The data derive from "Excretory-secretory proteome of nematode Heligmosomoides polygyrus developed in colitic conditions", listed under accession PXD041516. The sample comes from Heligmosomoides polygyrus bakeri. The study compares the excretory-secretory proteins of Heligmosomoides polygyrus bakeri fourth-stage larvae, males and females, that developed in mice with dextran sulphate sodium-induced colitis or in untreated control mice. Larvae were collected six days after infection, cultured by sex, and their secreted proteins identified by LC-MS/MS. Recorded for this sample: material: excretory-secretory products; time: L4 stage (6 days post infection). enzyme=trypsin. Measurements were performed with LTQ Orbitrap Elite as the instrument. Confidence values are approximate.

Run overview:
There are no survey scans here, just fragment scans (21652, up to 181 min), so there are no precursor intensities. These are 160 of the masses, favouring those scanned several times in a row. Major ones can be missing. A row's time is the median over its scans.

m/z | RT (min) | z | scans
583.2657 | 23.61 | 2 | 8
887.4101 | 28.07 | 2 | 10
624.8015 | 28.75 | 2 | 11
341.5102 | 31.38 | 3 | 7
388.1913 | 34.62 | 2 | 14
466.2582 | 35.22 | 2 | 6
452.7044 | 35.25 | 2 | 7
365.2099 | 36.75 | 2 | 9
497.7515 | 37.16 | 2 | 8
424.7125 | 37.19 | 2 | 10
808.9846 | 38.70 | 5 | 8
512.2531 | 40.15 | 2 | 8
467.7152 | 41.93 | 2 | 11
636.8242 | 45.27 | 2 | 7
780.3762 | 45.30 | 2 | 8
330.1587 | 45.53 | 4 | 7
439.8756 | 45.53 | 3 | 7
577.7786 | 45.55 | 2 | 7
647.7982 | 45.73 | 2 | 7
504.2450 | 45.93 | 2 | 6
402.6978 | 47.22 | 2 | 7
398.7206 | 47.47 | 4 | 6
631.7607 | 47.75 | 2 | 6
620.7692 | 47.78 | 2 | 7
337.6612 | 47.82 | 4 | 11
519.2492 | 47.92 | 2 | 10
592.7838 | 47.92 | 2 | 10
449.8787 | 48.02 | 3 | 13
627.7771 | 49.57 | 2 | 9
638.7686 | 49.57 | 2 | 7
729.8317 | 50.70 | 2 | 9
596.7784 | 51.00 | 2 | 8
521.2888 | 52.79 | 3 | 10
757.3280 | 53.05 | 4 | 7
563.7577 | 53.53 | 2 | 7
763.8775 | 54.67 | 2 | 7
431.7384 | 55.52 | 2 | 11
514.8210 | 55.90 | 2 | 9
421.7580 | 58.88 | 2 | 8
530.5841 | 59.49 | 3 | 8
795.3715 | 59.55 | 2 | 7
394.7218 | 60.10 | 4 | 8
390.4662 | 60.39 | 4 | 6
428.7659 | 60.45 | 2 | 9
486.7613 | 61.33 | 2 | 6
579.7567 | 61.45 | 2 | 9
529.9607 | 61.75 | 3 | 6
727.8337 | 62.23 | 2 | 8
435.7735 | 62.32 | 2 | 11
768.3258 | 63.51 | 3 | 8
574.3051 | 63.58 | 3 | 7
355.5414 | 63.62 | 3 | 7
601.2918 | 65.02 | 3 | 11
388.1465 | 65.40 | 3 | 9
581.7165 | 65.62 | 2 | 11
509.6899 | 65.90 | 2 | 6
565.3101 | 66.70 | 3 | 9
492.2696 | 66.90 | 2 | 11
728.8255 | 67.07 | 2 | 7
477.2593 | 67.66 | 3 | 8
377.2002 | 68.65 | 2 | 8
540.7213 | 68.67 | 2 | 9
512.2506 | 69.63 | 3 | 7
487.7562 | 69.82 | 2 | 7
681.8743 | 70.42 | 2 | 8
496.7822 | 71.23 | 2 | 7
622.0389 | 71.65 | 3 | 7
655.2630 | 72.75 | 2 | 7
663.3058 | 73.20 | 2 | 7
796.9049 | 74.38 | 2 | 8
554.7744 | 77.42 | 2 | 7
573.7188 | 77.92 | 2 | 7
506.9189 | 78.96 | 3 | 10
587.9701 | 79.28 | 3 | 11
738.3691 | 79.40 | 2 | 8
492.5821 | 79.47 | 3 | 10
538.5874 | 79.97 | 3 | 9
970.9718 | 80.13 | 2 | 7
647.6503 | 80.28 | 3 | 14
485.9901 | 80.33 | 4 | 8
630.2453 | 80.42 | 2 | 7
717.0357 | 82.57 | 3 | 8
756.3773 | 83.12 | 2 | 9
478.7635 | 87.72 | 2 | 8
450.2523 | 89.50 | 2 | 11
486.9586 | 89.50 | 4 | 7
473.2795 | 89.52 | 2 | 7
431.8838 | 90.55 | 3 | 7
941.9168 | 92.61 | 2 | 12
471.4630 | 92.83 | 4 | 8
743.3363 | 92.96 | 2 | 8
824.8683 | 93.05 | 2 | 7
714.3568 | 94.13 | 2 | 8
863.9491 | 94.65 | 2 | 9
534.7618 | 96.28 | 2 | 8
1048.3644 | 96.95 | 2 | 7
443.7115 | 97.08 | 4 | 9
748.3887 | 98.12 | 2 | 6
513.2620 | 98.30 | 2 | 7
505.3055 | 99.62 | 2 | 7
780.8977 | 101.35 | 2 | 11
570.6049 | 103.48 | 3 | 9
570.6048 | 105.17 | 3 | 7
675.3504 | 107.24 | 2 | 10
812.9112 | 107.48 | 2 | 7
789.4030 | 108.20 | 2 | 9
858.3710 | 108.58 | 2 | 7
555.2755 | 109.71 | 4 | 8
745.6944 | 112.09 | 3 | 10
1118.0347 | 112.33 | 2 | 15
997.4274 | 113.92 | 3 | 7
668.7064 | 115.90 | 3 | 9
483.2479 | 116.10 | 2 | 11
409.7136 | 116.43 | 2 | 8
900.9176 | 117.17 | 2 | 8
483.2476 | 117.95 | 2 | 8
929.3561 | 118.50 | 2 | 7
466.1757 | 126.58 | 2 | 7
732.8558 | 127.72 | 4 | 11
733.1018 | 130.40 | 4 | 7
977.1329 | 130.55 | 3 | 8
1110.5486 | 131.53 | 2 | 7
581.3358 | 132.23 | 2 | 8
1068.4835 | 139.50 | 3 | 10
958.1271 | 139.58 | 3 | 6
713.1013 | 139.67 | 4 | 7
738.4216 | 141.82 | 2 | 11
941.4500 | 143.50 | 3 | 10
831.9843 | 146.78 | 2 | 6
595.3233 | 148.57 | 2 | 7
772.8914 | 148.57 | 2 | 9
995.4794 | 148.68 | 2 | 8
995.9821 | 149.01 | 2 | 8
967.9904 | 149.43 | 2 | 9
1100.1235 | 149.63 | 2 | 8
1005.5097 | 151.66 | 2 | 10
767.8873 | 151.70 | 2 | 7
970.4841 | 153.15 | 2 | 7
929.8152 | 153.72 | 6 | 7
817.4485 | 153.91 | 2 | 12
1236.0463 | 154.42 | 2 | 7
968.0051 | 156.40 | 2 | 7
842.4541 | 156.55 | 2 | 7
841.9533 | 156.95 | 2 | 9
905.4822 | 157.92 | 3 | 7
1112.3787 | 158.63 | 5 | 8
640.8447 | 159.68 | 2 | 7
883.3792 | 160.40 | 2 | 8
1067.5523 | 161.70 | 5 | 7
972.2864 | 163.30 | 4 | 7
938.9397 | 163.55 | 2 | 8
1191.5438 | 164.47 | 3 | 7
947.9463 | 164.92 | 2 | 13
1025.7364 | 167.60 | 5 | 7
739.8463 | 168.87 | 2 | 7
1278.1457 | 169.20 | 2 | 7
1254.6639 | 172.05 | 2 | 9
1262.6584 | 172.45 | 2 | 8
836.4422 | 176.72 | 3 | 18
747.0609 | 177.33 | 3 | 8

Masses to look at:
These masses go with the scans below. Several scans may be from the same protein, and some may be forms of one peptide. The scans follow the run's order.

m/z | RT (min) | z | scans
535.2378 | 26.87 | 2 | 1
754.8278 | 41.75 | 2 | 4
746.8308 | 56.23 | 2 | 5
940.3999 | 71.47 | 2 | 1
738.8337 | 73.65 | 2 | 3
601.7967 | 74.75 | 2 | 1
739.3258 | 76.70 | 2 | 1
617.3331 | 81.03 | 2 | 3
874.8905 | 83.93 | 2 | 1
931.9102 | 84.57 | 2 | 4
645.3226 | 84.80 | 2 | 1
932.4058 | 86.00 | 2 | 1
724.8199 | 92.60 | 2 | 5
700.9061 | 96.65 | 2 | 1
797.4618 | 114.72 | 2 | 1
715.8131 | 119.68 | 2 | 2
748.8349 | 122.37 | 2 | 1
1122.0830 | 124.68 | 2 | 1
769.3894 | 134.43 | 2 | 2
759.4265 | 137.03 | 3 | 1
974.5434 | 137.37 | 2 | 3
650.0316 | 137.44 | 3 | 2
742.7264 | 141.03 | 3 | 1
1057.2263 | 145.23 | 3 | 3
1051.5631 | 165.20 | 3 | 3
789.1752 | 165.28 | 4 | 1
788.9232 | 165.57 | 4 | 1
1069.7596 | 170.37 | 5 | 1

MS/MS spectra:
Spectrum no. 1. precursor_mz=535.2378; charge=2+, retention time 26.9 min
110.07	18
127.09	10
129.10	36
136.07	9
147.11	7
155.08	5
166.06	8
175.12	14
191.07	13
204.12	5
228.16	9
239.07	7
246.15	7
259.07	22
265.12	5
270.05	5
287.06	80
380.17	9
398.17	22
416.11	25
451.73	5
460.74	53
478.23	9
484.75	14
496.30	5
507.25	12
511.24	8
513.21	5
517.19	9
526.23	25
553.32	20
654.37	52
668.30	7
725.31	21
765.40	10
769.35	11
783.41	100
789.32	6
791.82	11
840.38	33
Rank 1: unknown

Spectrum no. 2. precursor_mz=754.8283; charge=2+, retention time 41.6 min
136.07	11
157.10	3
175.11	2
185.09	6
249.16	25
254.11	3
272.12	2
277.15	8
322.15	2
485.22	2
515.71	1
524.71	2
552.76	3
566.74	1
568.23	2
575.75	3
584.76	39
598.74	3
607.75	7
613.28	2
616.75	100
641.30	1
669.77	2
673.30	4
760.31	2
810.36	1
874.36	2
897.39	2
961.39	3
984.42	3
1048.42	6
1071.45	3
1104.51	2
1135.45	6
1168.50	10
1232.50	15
Rank 1: YLPSSSNM(ox)QYM(ox)R
Probability: 0.99
Could also be: none in contention
Matched peaks: 136.07 immonium Y | 157.10 internal PS-CO | 185.09 internal PS | 249.16 a_2 | 254.11 internal PSS-H2O | 272.12 internal PSS | 277.15 b_2 | 322.15 y_2 | 485.22 y_3 | 515.71 y_8-H2O(2+) | 524.71 y_8(2+) | 568.23 y_9(2+) | 584.76 y_10-CH4SO(2+) | 607.75 y_10-H2O(2+) | 613.28 y_4 | 616.75 y_10(2+) | 641.30 y_11-CH4SO(2+) | 673.30 y_11(2+) | 760.31 y_5 | 810.36 y_6-CH4SO | 874.36 y_6 | 897.39 y_7-CH4SO | 961.39 y_7 | 984.42 y_8-CH4SO | 1048.42 y_8 | 1071.45 y_9-CH4SO | 1135.45 y_9 | 1168.50 y_10-CH4SO | 1232.50 y_10

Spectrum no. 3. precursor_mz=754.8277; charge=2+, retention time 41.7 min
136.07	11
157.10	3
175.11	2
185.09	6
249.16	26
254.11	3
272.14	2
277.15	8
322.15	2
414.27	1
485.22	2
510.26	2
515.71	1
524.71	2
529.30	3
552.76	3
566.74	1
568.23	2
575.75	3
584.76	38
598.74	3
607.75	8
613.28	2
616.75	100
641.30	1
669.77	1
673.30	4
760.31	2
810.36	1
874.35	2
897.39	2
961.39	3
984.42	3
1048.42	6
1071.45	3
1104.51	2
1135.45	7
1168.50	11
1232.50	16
Same precursor as scan 2 and at about the same time. The peaks in common include that scan's y_7, y_8, y_8(2+), y_9, y_9(2+), y_10, y_10(2+) and y_11(2+).
Rank 1: YLPSSSNM(ox)QYM(ox)R
Probability: 0.99
Could also be: none in contention
Matched peaks: 136.07 immonium Y | 157.10 internal PS-CO | 185.09 internal PS | 249.16 a_2 | 277.15 b_2 | 322.15 y_2 | 485.22 y_3 | 515.71 y_8-H2O(2+) | 524.71 y_8(2+) | 568.23 y_9(2+) | 584.76 y_10-CH4SO(2+) | 607.75 y_10-H2O(2+) | 613.28 y_4 | 616.75 y_10(2+) | 641.30 y_11-CH4SO(2+) | 673.30 y_11(2+) | 760.31 y_5 | 810.36 y_6-CH4SO | 874.35 y_6 | 897.39 y_7-CH4SO | 961.39 y_7 | 984.42 y_8-CH4SO | 1048.42 y_8 | 1071.45 y_9-CH4SO | 1135.45 y_9 | 1168.50 y_10-CH4SO | 1232.50 y_10

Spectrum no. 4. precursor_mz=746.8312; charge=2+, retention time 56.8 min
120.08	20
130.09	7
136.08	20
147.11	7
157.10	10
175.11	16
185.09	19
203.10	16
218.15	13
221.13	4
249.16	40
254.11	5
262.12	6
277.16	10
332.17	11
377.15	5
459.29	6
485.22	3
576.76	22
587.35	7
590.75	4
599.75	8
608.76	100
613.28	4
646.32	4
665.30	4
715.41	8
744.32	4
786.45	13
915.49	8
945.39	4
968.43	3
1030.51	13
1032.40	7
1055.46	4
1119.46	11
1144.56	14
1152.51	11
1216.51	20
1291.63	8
Against scan 3, the neutral mass is about 15.99 Da lighter. Shared peaks include scan 3's b_2, y_3 and y_4. Moved by the same mass, divided by the ion's charge: that scan's y_5 to 744.32, y_7 to 945.39, y_9 to 1119.46, y_10 to 1216.51, y_10(2+) to 608.76.
Rank 1: YLPSSSNMQYM(ox)R
Probability: 0.99
Could also be: none in contention
Matched peaks: 136.08 immonium Y | 157.10 internal PS-CO | 185.09 internal PS | 249.16 a_2 | 277.16 b_2 | 485.22 y_3 | 576.76 y_10-CH4SO(2+) | 599.75 y_10-H2O(2+) | 608.76 y_10(2+) | 613.28 y_4 | 665.30 y_11(2+) | 744.32 y_5 | 945.39 y_7 | 968.43 y_8-CH4SO | 1055.46 y_9-CH4SO | 1119.46 y_9 | 1152.51 y_10-CH4SO | 1216.51 y_10

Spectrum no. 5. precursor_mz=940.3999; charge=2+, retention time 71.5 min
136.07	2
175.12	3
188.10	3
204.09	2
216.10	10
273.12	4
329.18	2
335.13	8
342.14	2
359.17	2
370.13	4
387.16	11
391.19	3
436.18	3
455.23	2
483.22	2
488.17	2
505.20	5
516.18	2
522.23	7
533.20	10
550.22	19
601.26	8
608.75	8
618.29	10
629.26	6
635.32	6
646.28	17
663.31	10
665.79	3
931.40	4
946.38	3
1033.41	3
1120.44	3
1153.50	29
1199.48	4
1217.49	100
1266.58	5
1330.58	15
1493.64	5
Rank 1: NTGNYLPSSSNM(ox)Q(deam)YMR
Probability: 0.35
Could also be: NTGNYLPSSSN(deam)M(ox)QYMR (confidence 0.30); NTGNYLPSSSN(deam)MQYM(ox)R (confidence 0.25)
Too few site-determining ions to place the modification firmly.
Matched peaks (first sequence): 136.07 immonium Y | 175.12 y_1 | 188.10 a_2 | 216.10 b_2 | 273.12 b_3 | 335.13 internal GNY | 359.17 a_4 | 370.13 b_4-NH3 | 387.16 b_4 | 436.18 internal TGNY | 522.23 a_5 | 533.20 b_5-NH3 | 550.22 b_5 | 635.32 a_6 | 646.28 b_6-NH3 | 663.31 b_6 | 665.79 y_11(2+) | 931.40 parent-H2O(2+) | 946.38 y_7 | 1033.41 y_8 | 1120.44 y_9 | 1153.50 y_10-CH4SO | 1199.48 y_10-H2O | 1217.49 y_10 | 1266.58 y_11-CH4SO | 1330.58 y_11 | 1493.64 y_12

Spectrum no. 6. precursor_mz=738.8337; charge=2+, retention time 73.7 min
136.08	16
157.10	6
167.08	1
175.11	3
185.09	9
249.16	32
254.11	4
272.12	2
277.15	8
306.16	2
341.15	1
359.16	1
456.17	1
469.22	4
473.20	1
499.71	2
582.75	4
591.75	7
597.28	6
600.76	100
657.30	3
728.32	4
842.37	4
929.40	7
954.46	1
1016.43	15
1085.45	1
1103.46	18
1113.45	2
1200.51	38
Compared with scan 4, the neutral mass is about 15.99 Da lighter. The peaks in common include that scan's b_2. Moved by the same mass: that scan's y_3 to 469.22, y_4 to 597.28, y_5 to 728.32, y_7 to 929.40, y_9 to 1103.46.
Rank 1: YLPSSSNMQYMR
Probability: 0.99
Could also be: none in contention
Matched peaks: 136.08 immonium Y | 157.10 internal PS-CO | 167.08 internal PS-H2O | 185.09 internal PS | 249.16 a_2 | 254.11 internal PSS-H2O | 272.12 internal PSS | 277.15 b_2 | 306.16 y_2 | 359.16 internal PSSS | 469.22 y_3 | 473.20 internal PSSSN | 499.71 y_8-H2O(2+) | 591.75 y_10-H2O(2+) | 597.28 y_4 | 600.76 y_10(2+) | 657.30 y_11(2+) | 728.32 y_5 | 842.37 y_6 | 929.40 y_7 | 1016.43 y_8 | 1085.45 y_9-H2O | 1103.46 y_9 | 1200.51 y_10

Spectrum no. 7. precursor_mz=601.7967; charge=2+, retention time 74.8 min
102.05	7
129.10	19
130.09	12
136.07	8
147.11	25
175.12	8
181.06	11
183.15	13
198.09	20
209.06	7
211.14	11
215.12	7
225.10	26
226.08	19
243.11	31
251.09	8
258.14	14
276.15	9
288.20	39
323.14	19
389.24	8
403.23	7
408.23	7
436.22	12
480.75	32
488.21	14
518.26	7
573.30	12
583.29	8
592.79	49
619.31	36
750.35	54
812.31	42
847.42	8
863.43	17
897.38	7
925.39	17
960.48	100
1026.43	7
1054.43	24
Rank 1: QNPLMTDDLR
Probability: 0.50
Could also be: QNPLMTDDIR (confidence 0.50)
Leucine and isoleucine cannot be told apart here.
Matched peaks (first sequence): 175.12 y_1 | 211.14 internal PL | 225.10 b_2-H2O | 226.08 b_2-NH3 | 243.11 b_2 | 288.20 y_2 | 323.14 b_3-NH3 | 403.23 y_3 | 436.22 b_4-NH3 | 480.75 y_8(2+) | 518.26 y_4 | 592.79 parent-H2O(2+) | 619.31 y_5 | 750.35 y_6 | 863.43 y_7 | 897.38 b_8-H2O | 960.48 y_8

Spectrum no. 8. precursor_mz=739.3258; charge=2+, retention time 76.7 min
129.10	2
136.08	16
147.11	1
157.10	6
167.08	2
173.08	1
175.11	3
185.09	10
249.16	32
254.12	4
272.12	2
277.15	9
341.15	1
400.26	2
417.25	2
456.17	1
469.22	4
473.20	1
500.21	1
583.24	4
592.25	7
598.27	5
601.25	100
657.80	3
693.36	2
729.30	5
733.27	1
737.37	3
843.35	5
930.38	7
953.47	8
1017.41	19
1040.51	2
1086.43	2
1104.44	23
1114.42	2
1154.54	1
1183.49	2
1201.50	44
Compared with scan 6, this peptide measures about 0.98 Da heavier. The peaks in common include scan 6's b_2 and y_3. Moved by the same mass: that scan's y_4 to 598.27, y_5 to 729.30, y_6 to 843.35, y_7 to 930.38, y_8 to 1017.41.
Rank 1: YLPSSSNMQ(deam)YMR
Probability: 0.99
Could also be: none in contention
Matched peaks: 136.08 immonium Y | 157.10 internal PS-CO | 167.08 internal PS-H2O | 185.09 internal PS | 249.16 a_2 | 254.12 internal PSS-H2O | 272.12 internal PSS | 277.15 b_2 | 469.22 y_3 | 473.20 internal PSSSN | 500.21 y_8-H2O(2+) | 592.25 y_10-H2O(2+) | 598.27 y_4 | 601.25 y_10(2+) | 657.80 y_11(2+) | 729.30 y_5 | 843.35 y_6 | 930.38 y_7 | 1017.41 y_8 | 1086.43 y_9-H2O | 1104.44 y_9 | 1183.49 y_10-H2O | 1201.50 y_10

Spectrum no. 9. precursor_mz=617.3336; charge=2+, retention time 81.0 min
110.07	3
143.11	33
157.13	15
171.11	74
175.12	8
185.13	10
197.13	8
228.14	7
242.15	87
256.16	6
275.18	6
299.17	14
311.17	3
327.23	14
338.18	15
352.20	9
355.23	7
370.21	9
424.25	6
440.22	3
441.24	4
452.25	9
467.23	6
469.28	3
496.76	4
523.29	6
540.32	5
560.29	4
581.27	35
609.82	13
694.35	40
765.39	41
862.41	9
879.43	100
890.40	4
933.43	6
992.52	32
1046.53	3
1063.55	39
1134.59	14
Rank 1: VAALNAINQ(deam)YR
Probability: 0.98
Could also be: none in contention
Matched peaks: 171.11 b_2 | 175.12 y_1 | 228.14 internal LN | 242.15 b_3 | 299.17 internal ALN | 338.18 y_2 | 370.21 internal AALN | 440.22 y_7(2+) | 452.25 b_5-NH3 | 467.23 y_3 | 469.28 b_5 | 496.76 y_8(2+) | 523.29 b_6-NH3 | 540.32 b_6 | 581.27 y_4 | 694.35 y_5 | 765.39 y_6 | 862.41 y_7-NH3 | 879.43 y_7 | 992.52 y_8 | 1046.53 y_9-NH3 | 1063.55 y_9 | 1134.59 y_10

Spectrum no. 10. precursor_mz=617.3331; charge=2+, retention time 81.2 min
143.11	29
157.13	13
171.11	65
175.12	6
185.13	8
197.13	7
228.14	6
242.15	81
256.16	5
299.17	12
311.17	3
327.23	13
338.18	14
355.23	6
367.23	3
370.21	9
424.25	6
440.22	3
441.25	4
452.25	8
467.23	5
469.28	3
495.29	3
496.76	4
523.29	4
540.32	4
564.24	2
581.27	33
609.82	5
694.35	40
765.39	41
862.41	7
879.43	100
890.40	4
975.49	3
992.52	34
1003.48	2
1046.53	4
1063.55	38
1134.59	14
Same precursor as scan 9 and at about the same time. Shared peaks include scan 9's y_5, y_6, y_7, y_7(2+), y_8, y_8(2+), y_9 and y_10.
Rank 1: VAALNAINQ(deam)YR
Probability: 0.98
Could also be: none in contention
Matched peaks: 171.11 b_2 | 175.12 y_1 | 242.15 b_3 | 299.17 internal ALN | 338.18 y_2 | 355.23 b_4 | 370.21 internal AALN | 440.22 y_7(2+) | 452.25 b_5-NH3 | 467.23 y_3 | 469.28 b_5 | 496.76 y_8(2+) | 523.29 b_6-NH3 | 540.32 b_6 | 564.24 y_4-NH3 | 581.27 y_4 | 694.35 y_5 | 765.39 y_6 | 862.41 y_7-NH3 | 879.43 y_7 | 975.49 y_8-NH3 | 992.52 y_8 | 1046.53 y_9-NH3 | 1063.55 y_9 | 1134.59 y_10

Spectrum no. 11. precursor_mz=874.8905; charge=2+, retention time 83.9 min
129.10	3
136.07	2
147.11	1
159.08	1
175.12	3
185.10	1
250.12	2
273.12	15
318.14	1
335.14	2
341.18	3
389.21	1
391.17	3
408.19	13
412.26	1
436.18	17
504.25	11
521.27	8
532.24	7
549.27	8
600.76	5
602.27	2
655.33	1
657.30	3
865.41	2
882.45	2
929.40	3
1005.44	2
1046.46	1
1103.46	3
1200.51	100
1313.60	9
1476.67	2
Against scan 6, the neutral mass is about 272.11 Da heavier. Shared peaks include scan 6's y_7, y_9, y_10, y_10(2+) and y_11(2+). Shifted by that mass: that scan's b_2 to 549.27 (b_5 here).
Rank 1: TGNYLPSSSNMQYMR
Probability: 0.99
Could also be: none in contention
Matched peaks: 136.07 immonium Y | 159.08 b_2 | 175.12 y_1 | 273.12 b_3 | 335.14 internal GNY | 408.19 a_4 | 436.18 b_4 | 521.27 a_5 | 532.24 b_5-NH3 | 549.27 b_5 | 600.76 y_10(2+) | 657.30 y_11(2+) | 929.40 y_7 | 1103.46 y_9 | 1200.51 y_10 | 1313.60 y_11 | 1476.67 y_12

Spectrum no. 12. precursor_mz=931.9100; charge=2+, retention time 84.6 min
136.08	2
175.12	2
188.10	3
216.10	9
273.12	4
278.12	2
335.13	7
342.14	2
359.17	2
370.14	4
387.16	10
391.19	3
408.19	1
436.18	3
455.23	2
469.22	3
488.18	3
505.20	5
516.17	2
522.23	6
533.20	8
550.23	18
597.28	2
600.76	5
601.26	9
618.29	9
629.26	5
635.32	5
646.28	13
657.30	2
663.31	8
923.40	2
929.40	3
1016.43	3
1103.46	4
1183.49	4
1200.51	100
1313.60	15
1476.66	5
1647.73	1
Relative to scan 11, this peptide measures about 114.04 Da heavier. Recurring here: that scan's y_1, y_7, y_9, y_10, y_10(2+), y_11, y_11(2+) and y_12. Moved by the same mass: scan 11's b_2 to 273.12 (b_3 here), b_3 to 387.16 (b_4 here), b_4 to 550.23 (b_5 here), b_5 to 663.31 (b_6 here).
Rank 1: NTGNYLPSSSNMQYMR
Probability: 0.99
Could also be: none in contention
Matched peaks: 136.08 immonium Y | 175.12 y_1 | 188.10 a_2 | 216.10 b_2 | 273.12 b_3 | 278.12 internal NY | 335.13 internal GNY | 359.17 a_4 | 370.14 b_4-NH3 | 387.16 b_4 | 436.18 internal TGNY | 469.22 y_3 | 522.23 a_5 | 533.20 b_5-NH3 | 550.23 b_5 | 597.28 y_4 | 600.76 y_10(2+) | 635.32 a_6 | 646.28 b_6-NH3 | 657.30 y_11(2+) | 663.31 b_6 | 923.40 parent-NH3(2+) | 929.40 y_7 | 1016.43 y_8 | 1103.46 y_9 | 1183.49 y_10-NH3 | 1200.51 y_10 | 1313.60 y_11 | 1476.66 y_12 | 1647.73 y_14

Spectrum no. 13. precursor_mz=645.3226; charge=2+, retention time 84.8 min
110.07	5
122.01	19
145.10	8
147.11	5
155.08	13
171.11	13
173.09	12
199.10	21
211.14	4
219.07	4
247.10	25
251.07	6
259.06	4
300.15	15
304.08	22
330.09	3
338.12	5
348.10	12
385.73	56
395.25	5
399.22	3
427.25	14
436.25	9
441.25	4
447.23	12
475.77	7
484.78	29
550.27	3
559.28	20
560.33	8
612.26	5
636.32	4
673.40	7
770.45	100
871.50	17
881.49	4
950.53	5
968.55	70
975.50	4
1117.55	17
Rank 1: ATC(mmts)PTPLIQSGR
Probability: 0.99
Could also be: none in contention
Matched peaks: 145.10 a_2 | 155.08 b_2-H2O | 173.09 b_2 | 304.08 b_3-H2O | 330.09 internal TC(mmts)P-H2O | 348.10 internal TC(mmts)P | 385.73 y_7(2+) | 427.25 y_8-H2O(2+) | 436.25 y_8(2+) | 447.23 y_4 | 475.77 y_9-H2O(2+) | 484.78 y_9(2+) | 550.27 y_10-H2O(2+) | 559.28 y_10(2+) | 636.32 parent-H2O(2+) | 673.40 y_6 | 770.45 y_7 | 871.50 y_8 | 968.55 y_9 | 1117.55 y_10

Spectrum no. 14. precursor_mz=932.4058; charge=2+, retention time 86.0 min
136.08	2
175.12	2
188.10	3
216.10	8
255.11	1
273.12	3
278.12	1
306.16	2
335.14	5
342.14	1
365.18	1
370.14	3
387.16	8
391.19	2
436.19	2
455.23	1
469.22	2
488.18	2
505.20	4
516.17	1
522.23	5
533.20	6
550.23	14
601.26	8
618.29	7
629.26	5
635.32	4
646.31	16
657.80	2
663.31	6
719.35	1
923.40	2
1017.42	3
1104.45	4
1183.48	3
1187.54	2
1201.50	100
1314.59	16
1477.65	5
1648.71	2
Compared with scan 12, the neutral mass is about 0.99 Da heavier. Recurring here: that scan's b_2, b_3, b_4, b_5, b_6, y_1 and y_3. Shifted by that mass, divided by the ion's charge: scan 12's y_8 to 1017.42, y_9 to 1104.45, y_10 to 1201.50, y_11 to 1314.59, y_11(2+) to 657.80.
Rank 1: NTGNYLPSSSNMQ(deam)YMR
Probability: 0.55
Could also be: NTGNYLPSSSN(deam)MQYMR (confidence 0.40)
Too few site-determining ions to place the modification firmly.
Matched peaks (first sequence): 136.08 immonium Y | 175.12 y_1 | 188.10 a_2 | 216.10 b_2 | 255.11 b_3-H2O | 273.12 b_3 | 306.16 y_2 | 335.14 internal GNY | 370.14 b_4-NH3 | 387.16 b_4 | 436.19 internal TGNY | 469.22 y_3 | 522.23 a_5 | 533.20 b_5-NH3 | 550.23 b_5 | 635.32 a_6 | 657.80 y_11(2+) | 663.31 b_6 | 923.40 parent-H2O(2+) | 1017.42 y_8 | 1104.45 y_9 | 1183.48 y_10-H2O | 1201.50 y_10 | 1314.59 y_11 | 1477.65 y_12 | 1648.71 y_14

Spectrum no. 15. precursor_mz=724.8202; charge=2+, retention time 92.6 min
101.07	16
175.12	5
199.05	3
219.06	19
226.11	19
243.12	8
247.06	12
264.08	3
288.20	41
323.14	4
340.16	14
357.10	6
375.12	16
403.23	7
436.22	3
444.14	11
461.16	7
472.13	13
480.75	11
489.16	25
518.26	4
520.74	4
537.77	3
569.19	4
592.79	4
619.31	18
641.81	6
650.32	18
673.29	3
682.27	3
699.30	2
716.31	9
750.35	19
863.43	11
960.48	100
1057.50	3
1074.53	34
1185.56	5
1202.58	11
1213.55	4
Rank 1: C(mmts)PQNPLMTDDLR
Probability: 0.65
Could also be: C(mmts)PQNPLMTDDIR (confidence 0.30)
Leucine and isoleucine cannot be told apart here.
Matched peaks (first sequence): 101.07 immonium Q | 175.12 y_1 | 219.06 a_2 | 247.06 b_2 | 288.20 y_2 | 340.16 internal PQN | 357.10 b_3-H2O | 375.12 b_3 | 403.23 y_3 | 461.16 a_4 | 472.13 b_4-NH3 | 480.75 y_8(2+) | 489.16 b_4 | 518.26 y_4 | 537.77 y_9(2+) | 569.19 b_5-NH3 | 592.79 y_10-H2O(2+) | 619.31 y_5 | 641.81 y_11-NH3(2+) | 650.32 y_11(2+) | 673.29 internal PLMTDD | 682.27 b_6-NH3 | 699.30 b_6 | 716.31 parent-NH3(2+) | 750.35 y_6 | 863.43 y_7 | 960.48 y_8 | 1057.50 y_9-NH3 | 1074.53 y_9 | 1185.56 y_10-NH3 | 1202.58 y_10

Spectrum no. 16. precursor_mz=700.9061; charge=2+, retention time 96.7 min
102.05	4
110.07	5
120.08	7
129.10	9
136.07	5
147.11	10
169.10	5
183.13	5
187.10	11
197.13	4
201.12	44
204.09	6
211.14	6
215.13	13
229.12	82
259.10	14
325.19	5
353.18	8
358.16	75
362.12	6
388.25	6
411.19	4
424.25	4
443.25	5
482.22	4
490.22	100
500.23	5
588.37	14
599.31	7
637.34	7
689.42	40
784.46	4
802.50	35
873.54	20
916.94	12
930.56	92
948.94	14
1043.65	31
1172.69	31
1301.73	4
Rank 1: VEELGALTVTQIK
Probability: 0.99
Could also be: none in contention
Matched peaks: 102.05 immonium E | 201.12 a_2 | 229.12 b_2 | 358.16 b_3 | 388.25 y_3 | 588.37 y_5 | 599.31 b_6 | 689.42 y_6 | 802.50 y_7 | 873.54 y_8 | 930.56 y_9 | 1043.65 y_10 | 1172.69 y_11 | 1301.73 y_12

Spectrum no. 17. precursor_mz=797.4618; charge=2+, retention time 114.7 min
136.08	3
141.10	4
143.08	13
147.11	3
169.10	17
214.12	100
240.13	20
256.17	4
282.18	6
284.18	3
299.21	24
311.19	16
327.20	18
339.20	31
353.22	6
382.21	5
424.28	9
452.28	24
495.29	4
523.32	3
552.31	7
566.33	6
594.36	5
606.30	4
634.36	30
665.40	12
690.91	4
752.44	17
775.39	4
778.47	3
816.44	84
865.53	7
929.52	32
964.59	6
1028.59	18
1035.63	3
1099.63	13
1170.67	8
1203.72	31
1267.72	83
Rank 1: AAALPAAVLPLGNM(ox)IR
Probability: 0.98
Could also be: none in contention
Matched peaks: 143.08 b_2 | 169.10 internal PA | 214.12 b_3 | 240.13 internal PAA | 256.17 internal AAL | 282.18 internal ALP | 299.21 a_4 | 327.20 b_4 | 339.20 internal PAAV | 353.22 internal AALP | 382.21 internal PLGN | 452.28 internal PAAVL | 495.29 b_6 | 566.33 b_7 | 606.30 y_5 | 634.36 y_12(2+) | 665.40 b_8 | 690.91 y_13(2+) | 752.44 y_7-CH4SO | 816.44 y_7 | 865.53 y_8-CH4SO | 929.52 y_8 | 964.59 y_9-CH4SO | 1028.59 y_9 | 1035.63 y_10-CH4SO | 1099.63 y_10 | 1170.67 y_11 | 1203.72 y_12-CH4SO | 1267.72 y_12

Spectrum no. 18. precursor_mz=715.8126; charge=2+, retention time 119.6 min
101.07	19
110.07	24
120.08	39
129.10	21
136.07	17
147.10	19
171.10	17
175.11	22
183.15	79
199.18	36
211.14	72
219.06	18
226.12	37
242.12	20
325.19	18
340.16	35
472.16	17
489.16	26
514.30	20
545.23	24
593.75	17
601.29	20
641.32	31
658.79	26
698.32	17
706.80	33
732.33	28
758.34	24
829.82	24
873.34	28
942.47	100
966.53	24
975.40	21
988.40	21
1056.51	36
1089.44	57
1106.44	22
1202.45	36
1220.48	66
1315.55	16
Rank 1: C(mmts)PQNPLMT(-h2o)DDLR
Probability: 0.15
Could also be: C(mmts)PQNPLMTDD(-h2o)LR (confidence 0.10); C(mmts)PQNPLMTDD(-h2o)IR (confidence 0.10); C(mmts)PQNPLMTD(-h2o)DLR (confidence 0.10)
Matched peaks (first sequence): 101.07 immonium Q | 219.06 a_2 | 325.19 internal NPL | 340.16 internal PQN | 489.16 b_4 | 601.29 y_5 | 641.32 y_11(2+) | 732.33 y_6 | 942.47 y_8 | 1056.51 y_9

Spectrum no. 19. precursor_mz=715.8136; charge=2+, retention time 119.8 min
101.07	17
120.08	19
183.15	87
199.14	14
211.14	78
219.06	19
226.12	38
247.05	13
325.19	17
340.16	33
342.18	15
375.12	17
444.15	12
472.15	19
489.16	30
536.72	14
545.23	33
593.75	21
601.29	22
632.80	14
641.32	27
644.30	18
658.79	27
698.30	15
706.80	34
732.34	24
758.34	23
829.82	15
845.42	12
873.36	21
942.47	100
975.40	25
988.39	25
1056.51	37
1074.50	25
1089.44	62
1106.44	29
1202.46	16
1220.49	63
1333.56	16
Rank 1: C(mmts)PQNPLMT(-h2o)DDLR
Probability: 0.35
Could also be: C(mmts)PQNPLMTDD(-h2o)LR (confidence 0.20); C(mmts)PQNPLMTDD(-h2o)IR (confidence 0.20); C(mmts)PQNPLMTD(-h2o)DLR (confidence 0.20)
Matched peaks (first sequence): 101.07 immonium Q | 219.06 a_2 | 325.19 internal NPL | 340.16 internal PQN | 342.18 internal PLM | 375.12 b_3 | 489.16 b_4 | 601.29 y_5 | 632.80 y_11-NH3(2+) | 641.32 y_11(2+) | 706.80 parent-H2O(2+) | 732.34 y_6 | 845.42 y_7 | 942.47 y_8 | 1056.51 y_9

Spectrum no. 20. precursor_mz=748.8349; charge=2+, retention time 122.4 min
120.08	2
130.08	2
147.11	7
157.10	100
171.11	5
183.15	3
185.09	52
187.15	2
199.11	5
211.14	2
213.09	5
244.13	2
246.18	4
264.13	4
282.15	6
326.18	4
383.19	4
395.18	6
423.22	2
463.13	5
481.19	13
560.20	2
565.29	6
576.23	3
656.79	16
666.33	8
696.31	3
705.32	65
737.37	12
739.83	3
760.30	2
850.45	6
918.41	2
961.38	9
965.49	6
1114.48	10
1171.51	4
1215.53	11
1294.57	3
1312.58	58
Rank 1: SPPTC(mmts)DIATGLC(mmts)VK
Probability: 0.99
Could also be: none in contention
Matched peaks: 147.11 y_1 | 157.10 a_2 | 171.11 internal GL | 185.09 b_2 | 246.18 y_2 | 264.13 b_3-H2O | 282.15 b_3 | 383.19 b_4 | 395.18 y_3 | 463.13 internal PTC(mmts)D | 565.29 y_5 | 656.79 y_12(2+) | 666.33 y_6 | 696.31 y_13-H2O(2+) | 705.32 y_13(2+) | 737.37 y_7 | 739.83 parent-H2O(2+) | 760.30 b_7 | 850.45 y_8 | 965.49 y_9 | 1114.48 y_10 | 1215.53 y_11 | 1294.57 y_12-H2O | 1312.58 y_12

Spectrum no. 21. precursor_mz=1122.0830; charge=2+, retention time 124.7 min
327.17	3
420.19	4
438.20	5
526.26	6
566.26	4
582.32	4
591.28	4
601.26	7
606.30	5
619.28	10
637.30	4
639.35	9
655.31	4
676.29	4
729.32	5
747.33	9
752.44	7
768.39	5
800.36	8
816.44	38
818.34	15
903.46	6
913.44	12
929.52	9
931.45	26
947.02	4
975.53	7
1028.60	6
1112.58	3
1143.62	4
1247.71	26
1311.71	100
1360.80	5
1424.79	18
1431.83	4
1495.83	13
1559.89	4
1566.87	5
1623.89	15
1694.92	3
Rank 1: YEGPTAGAALPADVLPLGNM(ox)IR as its M+1 isotope
Probability: 0.98
Could also be: none in contention
Matched peaks: 327.17 internal GPTA | 591.28 a_6 | 601.26 b_6-H2O | 606.30 y_5 | 619.28 b_6 | 676.29 b_7 | 729.32 b_8-H2O | 747.33 b_8 | 752.44 y_7-CH4SO | 800.36 b_9-H2O | 816.44 y_7 | 903.46 a_10 | 913.44 b_10-H2O | 929.52 y_8 | 931.45 b_10 | 947.02 y_19(2+) | 975.53 y_20(2+) | 1028.60 y_9 | 1112.58 parent-H2O(2+) | 1143.62 y_10 | 1247.71 y_12-CH4SO | 1311.71 y_12 | 1360.80 y_13-CH4SO | 1424.79 y_13 | 1431.83 y_14-CH4SO | 1495.83 y_14 | 1559.89 y_16-CH4SO | 1566.87 y_15 | 1623.89 y_16 | 1694.92 y_17

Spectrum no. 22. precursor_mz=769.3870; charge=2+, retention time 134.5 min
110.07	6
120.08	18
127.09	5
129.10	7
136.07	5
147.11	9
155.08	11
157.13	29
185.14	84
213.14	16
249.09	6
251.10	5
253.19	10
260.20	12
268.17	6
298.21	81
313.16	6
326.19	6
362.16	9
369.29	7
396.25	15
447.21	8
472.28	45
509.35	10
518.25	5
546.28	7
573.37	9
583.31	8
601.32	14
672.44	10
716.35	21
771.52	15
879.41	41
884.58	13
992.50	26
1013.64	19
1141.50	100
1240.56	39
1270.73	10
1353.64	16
Rank 1: ALLVC(mmts)LYDQ(deam)PDLK
Probability: 0.99
Could also be: none in contention
Matched peaks: 129.10 y_1-H2O | 136.07 immonium Y | 147.11 y_1 | 157.13 a_2 | 260.20 y_2 | 298.21 b_3 | 362.16 internal LVC(mmts) | 472.28 y_4 | 546.28 b_5 | 583.31 y_5-H2O | 601.32 y_5 | 716.35 y_6 | 879.41 y_7 | 992.50 y_8 | 1141.50 y_9 | 1240.56 y_10 | 1353.64 y_11

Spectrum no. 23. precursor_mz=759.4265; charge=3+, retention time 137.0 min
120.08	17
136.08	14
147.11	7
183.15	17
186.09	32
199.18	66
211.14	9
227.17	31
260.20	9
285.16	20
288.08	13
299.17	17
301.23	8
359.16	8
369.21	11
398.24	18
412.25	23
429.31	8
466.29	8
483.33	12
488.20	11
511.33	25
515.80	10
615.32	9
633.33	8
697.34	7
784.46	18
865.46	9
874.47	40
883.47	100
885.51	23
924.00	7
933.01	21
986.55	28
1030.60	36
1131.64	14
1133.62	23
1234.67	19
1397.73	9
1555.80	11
Rank 1: LIGQVPIGTYTFTTAT(-h2o)QEIIK
Probability: 0.50
Could also be: LIGQVPIGTYTFTTATQE(-h2o)IIK (confidence 0.35)
Too few site-determining ions to place the modification firmly.
Matched peaks (first sequence): 120.08 immonium F | 136.08 immonium Y | 147.11 y_1 | 186.09 internal GQ | 199.18 a_2 | 211.14 internal PI | 227.17 b_2 | 260.20 y_2 | 285.16 internal GQV | 299.17 internal IGQ | 369.21 internal PIGT | 398.24 internal IGQV | 412.25 b_4 | 483.33 a_5 | 511.33 b_5 | 633.33 internal PIGTYT | 784.46 y_7 | 874.47 y_16-H2O(2+) | 883.47 y_16(2+) | 885.51 y_8 | 924.00 y_17-H2O(2+) | 933.01 y_17(2+) | 986.55 y_9 | 1133.62 y_10 | 1234.67 y_11 | 1397.73 y_12 | 1555.80 y_14

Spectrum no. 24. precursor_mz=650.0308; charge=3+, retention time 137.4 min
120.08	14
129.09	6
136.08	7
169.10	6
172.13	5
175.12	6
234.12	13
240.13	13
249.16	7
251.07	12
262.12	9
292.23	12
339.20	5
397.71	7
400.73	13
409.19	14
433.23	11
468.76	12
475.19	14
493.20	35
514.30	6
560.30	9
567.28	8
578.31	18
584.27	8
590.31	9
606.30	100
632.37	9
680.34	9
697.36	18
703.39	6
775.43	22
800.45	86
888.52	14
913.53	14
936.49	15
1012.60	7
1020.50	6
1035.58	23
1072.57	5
Rank 1: QGANAAALPAAVLPLGNMIR
Probability: 0.90
Could also be: none in contention
Matched peaks: 175.12 y_1 | 240.13 internal PAA | 339.20 internal PAAV | 400.73 y_7(2+) | 584.27 b_7 | 590.31 y_5 | 680.34 b_8-NH3 | 697.36 b_8 | 703.39 y_6 | 800.45 y_7 | 913.53 y_8 | 936.49 b_11 | 1012.60 y_9

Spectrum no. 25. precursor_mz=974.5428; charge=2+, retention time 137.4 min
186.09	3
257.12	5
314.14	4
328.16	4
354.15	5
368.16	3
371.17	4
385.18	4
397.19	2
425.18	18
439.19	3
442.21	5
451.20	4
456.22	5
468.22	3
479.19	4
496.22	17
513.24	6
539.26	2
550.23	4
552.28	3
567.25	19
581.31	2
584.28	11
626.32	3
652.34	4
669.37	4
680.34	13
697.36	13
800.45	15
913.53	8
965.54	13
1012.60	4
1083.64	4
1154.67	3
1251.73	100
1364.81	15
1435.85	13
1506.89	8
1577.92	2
Same neutral mass as scan 24, in a different charge state and at about the same time. The peaks in common include scan 24's b_7, b_8, y_7, y_8 and y_9.
Rank 1: QGANAAALPAAVLPLGNMIR
Probability: 0.99
Could also be: none in contention
Matched peaks: 186.09 b_2 | 257.12 b_3 | 314.14 internal GANA | 328.16 internal ANAA | 371.17 b_4 | 425.18 b_5-NH3 | 442.21 b_5 | 496.22 b_6-NH3 | 513.24 b_6 | 567.25 b_7-NH3 | 584.28 b_7 | 669.37 a_8 | 680.34 b_8-NH3 | 697.36 b_8 | 800.45 y_7 | 913.53 y_8 | 965.54 parent-H2O(2+) | 1012.60 y_9 | 1083.64 y_10 | 1154.67 y_11 | 1251.73 y_12 | 1364.81 y_13 | 1435.85 y_14 | 1506.89 y_15 | 1577.92 y_16

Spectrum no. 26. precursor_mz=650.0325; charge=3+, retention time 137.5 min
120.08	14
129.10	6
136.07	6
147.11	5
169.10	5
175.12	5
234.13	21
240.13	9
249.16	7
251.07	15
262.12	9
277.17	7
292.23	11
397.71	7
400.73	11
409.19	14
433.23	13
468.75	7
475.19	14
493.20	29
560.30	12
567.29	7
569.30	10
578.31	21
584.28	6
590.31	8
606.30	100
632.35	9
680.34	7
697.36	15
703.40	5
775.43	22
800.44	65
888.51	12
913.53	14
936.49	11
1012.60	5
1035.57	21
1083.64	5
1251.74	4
Same neutral mass as scan 25, in a different charge state and at about the same time. Shared peaks include scan 25's b_7, b_8, y_7, y_8, y_9, y_10 and y_12.
Rank 1: QGANAAALPAAVLPLGNMIR
Probability: 0.90
Could also be: none in contention
Matched peaks: 175.12 y_1 | 240.13 internal PAA | 400.73 y_7(2+) | 584.28 b_7 | 590.31 y_5 | 680.34 b_8-NH3 | 697.36 b_8 | 703.40 y_6 | 800.44 y_7 | 913.53 y_8 | 936.49 b_11 | 1012.60 y_9 | 1035.57 b_12 | 1083.64 y_10 | 1251.74 y_12

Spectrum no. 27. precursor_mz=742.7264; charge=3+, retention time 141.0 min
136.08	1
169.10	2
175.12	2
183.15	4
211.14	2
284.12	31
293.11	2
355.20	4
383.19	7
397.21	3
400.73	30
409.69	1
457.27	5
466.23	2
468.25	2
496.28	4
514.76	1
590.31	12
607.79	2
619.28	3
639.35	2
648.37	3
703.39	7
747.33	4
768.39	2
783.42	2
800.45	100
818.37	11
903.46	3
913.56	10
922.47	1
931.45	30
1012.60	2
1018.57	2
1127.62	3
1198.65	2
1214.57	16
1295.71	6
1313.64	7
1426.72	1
Rank 1: YEGPTAGAALPADVLPLGNMIR
Probability: 0.99
Could also be: none in contention
Matched peaks: 136.08 immonium Y | 169.10 internal PA | 175.12 y_1 | 183.15 internal LP-CO | 211.14 internal LP | 284.12 internal EGP | 293.11 b_2 | 383.19 internal PADV | 397.21 internal LPAD | 400.73 y_7(2+) | 457.27 y_8(2+) | 496.28 internal PADVL | 590.31 y_5 | 619.28 b_6 | 639.35 y_12-H2O(2+) | 648.37 y_12(2+) | 703.39 y_6 | 747.33 b_8 | 783.42 y_7-NH3 | 800.45 y_7 | 818.37 b_9 | 903.46 a_10 | 931.45 b_10 | 1012.60 y_9 | 1127.62 y_10 | 1198.65 y_11 | 1214.57 b_13 | 1295.71 y_12 | 1313.64 b_14 | 1426.72 b_15

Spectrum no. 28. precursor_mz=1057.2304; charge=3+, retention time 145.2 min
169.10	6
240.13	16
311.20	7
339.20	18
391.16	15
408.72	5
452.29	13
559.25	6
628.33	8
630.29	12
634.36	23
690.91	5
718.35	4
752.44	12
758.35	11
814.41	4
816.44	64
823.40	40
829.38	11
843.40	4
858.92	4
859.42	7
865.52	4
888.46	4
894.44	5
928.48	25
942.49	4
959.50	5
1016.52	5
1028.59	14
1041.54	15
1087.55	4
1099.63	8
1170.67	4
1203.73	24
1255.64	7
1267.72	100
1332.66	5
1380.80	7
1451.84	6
Rank 1: FDQPAAGAAVLYQGANAAALPAAVLPLGNM(ox)IR as its M+2 isotope
Probability: 0.70
Could also be: FDQPAAGAAVLYQGANAAALPAAVLP(ox)LGNMIR as its M+2 isotope (confidence 0.15)
Too few site-determining ions to place the modification firmly.
Matched peaks (first sequence): 169.10 internal PA | 240.13 internal PAA | 339.20 internal PAAV | 391.16 b_3 | 408.72 y_7(2+) | 452.29 internal PAAVL | 559.25 b_5 | 630.29 b_6 | 634.36 y_12(2+) | 690.91 y_13(2+) | 752.44 y_7-CH4SO | 758.35 b_8 | 816.44 y_7 | 829.38 b_9 | 865.52 y_8-CH4SO | 1028.59 y_9 | 1041.54 b_11 | 1099.63 y_10 | 1170.67 y_11 | 1203.73 y_12-CH4SO | 1267.72 y_12 | 1332.66 b_13 | 1380.80 y_13 | 1451.84 y_14

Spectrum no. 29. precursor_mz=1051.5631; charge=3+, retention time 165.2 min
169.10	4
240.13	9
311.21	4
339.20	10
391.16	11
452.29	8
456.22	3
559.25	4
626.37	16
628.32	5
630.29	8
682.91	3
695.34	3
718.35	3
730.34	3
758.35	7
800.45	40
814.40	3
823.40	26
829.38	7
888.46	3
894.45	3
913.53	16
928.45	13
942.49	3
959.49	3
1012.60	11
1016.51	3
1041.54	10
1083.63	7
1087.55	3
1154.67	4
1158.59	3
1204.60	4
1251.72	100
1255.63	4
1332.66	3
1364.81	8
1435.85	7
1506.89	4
Rank 1: FDQPAAGAAVLYQGANAAALPAAVLPLGNMIR as its M+1 isotope
Probability: 0.99
Could also be: none in contention
Matched peaks: 169.10 internal PA | 240.13 internal PAA | 339.20 internal PAAV | 391.16 b_3 | 452.29 internal PAAVL | 559.25 b_5 | 626.37 y_12(2+) | 630.29 b_6 | 682.91 y_13(2+) | 758.35 b_8 | 800.45 y_7 | 829.38 b_9 | 913.53 y_8 | 928.45 b_10 | 1012.60 y_9 | 1041.54 b_11 | 1083.63 y_10 | 1154.67 y_11 | 1204.60 b_12 | 1251.72 y_12 | 1332.66 b_13 | 1364.81 y_13 | 1435.85 y_14 | 1506.89 y_15

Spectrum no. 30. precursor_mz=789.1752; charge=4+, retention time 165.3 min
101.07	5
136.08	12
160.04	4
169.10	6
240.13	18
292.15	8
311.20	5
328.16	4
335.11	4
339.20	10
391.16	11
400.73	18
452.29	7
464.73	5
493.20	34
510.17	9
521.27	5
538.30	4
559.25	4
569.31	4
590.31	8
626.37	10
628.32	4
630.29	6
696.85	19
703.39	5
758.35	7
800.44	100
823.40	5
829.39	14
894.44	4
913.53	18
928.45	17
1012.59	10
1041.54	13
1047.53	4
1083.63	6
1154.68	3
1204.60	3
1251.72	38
Rank 1: FDQPAAGAAVLYQGANAAALPAAVLPLGNMIR as its M+2 isotope
Probability: 0.99
Could also be: none in contention
Matched peaks: 101.07 immonium Q | 136.08 immonium Y | 169.10 internal PA | 240.13 internal PAA | 328.16 internal ANAA | 339.20 internal PAAV | 391.16 b_3 | 400.73 y_7(2+) | 452.29 internal PAAVL | 559.25 b_5 | 590.31 y_5 | 626.37 y_12(2+) | 630.29 b_6 | 703.39 y_6 | 758.35 b_8 | 800.44 y_7 | 829.39 b_9 | 913.53 y_8 | 928.45 b_10 | 1012.59 y_9 | 1041.54 b_11 | 1083.63 y_10 | 1154.68 y_11 | 1204.60 b_12 | 1251.72 y_12

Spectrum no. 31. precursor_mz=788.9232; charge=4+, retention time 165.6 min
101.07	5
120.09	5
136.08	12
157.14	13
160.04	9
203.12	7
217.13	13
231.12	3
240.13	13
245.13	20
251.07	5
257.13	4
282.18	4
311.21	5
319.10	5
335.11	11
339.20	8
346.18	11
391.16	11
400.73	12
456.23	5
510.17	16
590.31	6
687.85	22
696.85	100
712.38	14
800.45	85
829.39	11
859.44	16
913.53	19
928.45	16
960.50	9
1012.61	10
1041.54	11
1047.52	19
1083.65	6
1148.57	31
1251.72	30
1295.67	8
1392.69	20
Rank 1: FDQPAAGAAVLYQGANAAALPAAVLPLGNMIR as its M+1 isotope
Probability: 0.85
Could also be: none in contention
Matched peaks: 101.07 immonium Q | 136.08 immonium Y | 240.13 internal PAA | 257.13 internal QGA | 282.18 internal ALP | 339.20 internal PAAV | 391.16 b_3 | 400.73 y_7(2+) | 590.31 y_5 | 800.45 y_7 | 829.39 b_9 | 913.53 y_8 | 928.45 b_10 | 1012.61 y_9 | 1041.54 b_11 | 1083.65 y_10 | 1251.72 y_12

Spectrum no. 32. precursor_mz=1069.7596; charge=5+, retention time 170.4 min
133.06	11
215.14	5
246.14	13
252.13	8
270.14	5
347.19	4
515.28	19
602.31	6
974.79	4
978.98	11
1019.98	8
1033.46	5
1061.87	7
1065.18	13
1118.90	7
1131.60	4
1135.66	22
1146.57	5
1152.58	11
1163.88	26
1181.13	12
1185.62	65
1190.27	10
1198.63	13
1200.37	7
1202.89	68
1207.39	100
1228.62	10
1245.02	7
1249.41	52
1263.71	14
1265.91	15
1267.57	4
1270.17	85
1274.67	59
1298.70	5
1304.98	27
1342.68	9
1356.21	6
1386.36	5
Rank 1: none found

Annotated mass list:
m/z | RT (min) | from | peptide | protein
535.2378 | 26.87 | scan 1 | unassigned | -
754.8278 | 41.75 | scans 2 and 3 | YLPSSSNM(ox)QYM(ox)R | Venom allergen/ancylostoma secreted protein-like 1 isoform 3 (G4XWW5)
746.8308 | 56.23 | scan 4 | YLPSSSNMQYM(ox)R | Venom allergen/ancylostoma secreted protein-like 1 isoform 3 (G4XWW5)
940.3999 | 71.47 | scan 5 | NTGNYLPSSSNM(ox)Q(deam)YMR (site uncertain) | Venom allergen/ancylostoma secreted protein-like 1 isoform 3 (G4XWW5)
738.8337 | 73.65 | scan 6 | YLPSSSNMQYMR | Venom allergen/ancylostoma secreted protein-like 1 isoform 3 (G4XWW5)
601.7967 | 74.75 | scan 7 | QNPLMTDDLR (I or L uncertain) | Venom allergen/ancylostoma secreted protein-like 1 isoform 3 (G4XWW5)
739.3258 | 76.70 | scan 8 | YLPSSSNMQ(deam)YMR | Venom allergen/ancylostoma secreted protein-like 1 isoform 3 (G4XWW5)
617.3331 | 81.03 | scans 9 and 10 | VAALNAINQ(deam)YR | Venom allergen/ancylostoma secreted protein-like 1 isoform 3 (G4XWW5)
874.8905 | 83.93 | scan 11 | TGNYLPSSSNMQYMR | Venom allergen/ancylostoma secreted protein-like 1 isoform 3 (G4XWW5)
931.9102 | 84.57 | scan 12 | NTGNYLPSSSNMQYMR | Venom allergen/ancylostoma secreted protein-like 1 isoform 3 (G4XWW5)
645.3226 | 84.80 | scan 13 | ATC(mmts)PTPLIQSGR | Venom allergen/ancylostoma secreted protein-like 1 isoform 3 (G4XWW5)
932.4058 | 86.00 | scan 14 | NTGNYLPSSSNMQ(deam)YMR (site uncertain) | Venom allergen/ancylostoma secreted protein-like 1 isoform 3 (G4XWW5)
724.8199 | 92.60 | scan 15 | C(mmts)PQNPLMTDDLR (I or L uncertain) | Venom allergen/ancylostoma secreted protein-like 1 isoform 3 (G4XWW5)
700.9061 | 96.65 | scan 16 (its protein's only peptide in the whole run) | VEELGALTVTQIK | serine--tRNA ligase (A0A183G1D6) (rests on one peptide)
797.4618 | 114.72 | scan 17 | AAALPAAVLPLGNM(ox)IR | Venom allergen/ancylostoma secreted protein-like 1 isoform 3 (G4XWW5)
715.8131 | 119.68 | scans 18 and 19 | C(mmts)PQNPLMT(-h2o)DDLR (site uncertain) | Venom allergen/ancylostoma secreted protein-like 1 isoform 3 (G4XWW5)
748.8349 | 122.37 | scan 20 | SPPTC(mmts)DIATGLC(mmts)VK | Venom allergen/ancylostoma secreted protein-like 1 isoform 3 (G4XWW5)
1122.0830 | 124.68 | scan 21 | YEGPTAGAALPADVLPLGNM(ox)IR as its M+1 isotope | a variant or close relative of Venom allergen/ancylostoma secreted protein-like 1 isoform 3 (G4XWW5)
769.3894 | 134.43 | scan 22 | ALLVC(mmts)LYDQ(deam)PDLK | Venom allergen/ancylostoma secreted protein-like 1 isoform 3 (G4XWW5)
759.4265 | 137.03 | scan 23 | LIGQVPIGTYTFTTAT(-h2o)QEIIK (site uncertain) | Venom allergen/ancylostoma secreted protein-like 1 isoform 3 (G4XWW5)
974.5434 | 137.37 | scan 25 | QGANAAALPAAVLPLGNMIR | Venom allergen/ancylostoma secreted protein-like 1 isoform 3 (G4XWW5)
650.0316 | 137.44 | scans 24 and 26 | QGANAAALPAAVLPLGNMIR | Venom allergen/ancylostoma secreted protein-like 1 isoform 3 (G4XWW5)
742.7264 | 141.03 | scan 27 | YEGPTAGAALPADVLPLGNMIR | a variant or close relative of Venom allergen/ancylostoma secreted protein-like 1 isoform 3 (G4XWW5)
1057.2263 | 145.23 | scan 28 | FDQPAAGAAVLYQGANAAALPAAVLPLGNM(ox)IR as its M+2 isotope (site uncertain) | Venom allergen/ancylostoma secreted protein-like 1 isoform 3 (G4XWW5)
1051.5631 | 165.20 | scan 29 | FDQPAAGAAVLYQGANAAALPAAVLPLGNMIR as its M+1 isotope | Venom allergen/ancylostoma secreted protein-like 1 isoform 3 (G4XWW5)
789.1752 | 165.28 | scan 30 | FDQPAAGAAVLYQGANAAALPAAVLPLGNMIR as its M+2 isotope | Venom allergen/ancylostoma secreted protein-like 1 isoform 3 (G4XWW5)
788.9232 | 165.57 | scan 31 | FDQPAAGAAVLYQGANAAALPAAVLPLGNMIR as its M+1 isotope | Venom allergen/ancylostoma secreted protein-like 1 isoform 3 (G4XWW5)
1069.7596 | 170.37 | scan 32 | unassigned | -

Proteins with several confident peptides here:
- Scans 2, 3, 4, 5, 6, 7, 8, 9, 10, 11, 12, 13, 14, 15, 17, 19, 20, 21, 22, 23, 24, 25, 26, 27, 28, 29, 30 and 31: 14 peptides of Venom allergen/ancylostoma secreted protein-like 1 isoform 3 (G4XWW5) or of its close relatives. Scan 18 may belong here too.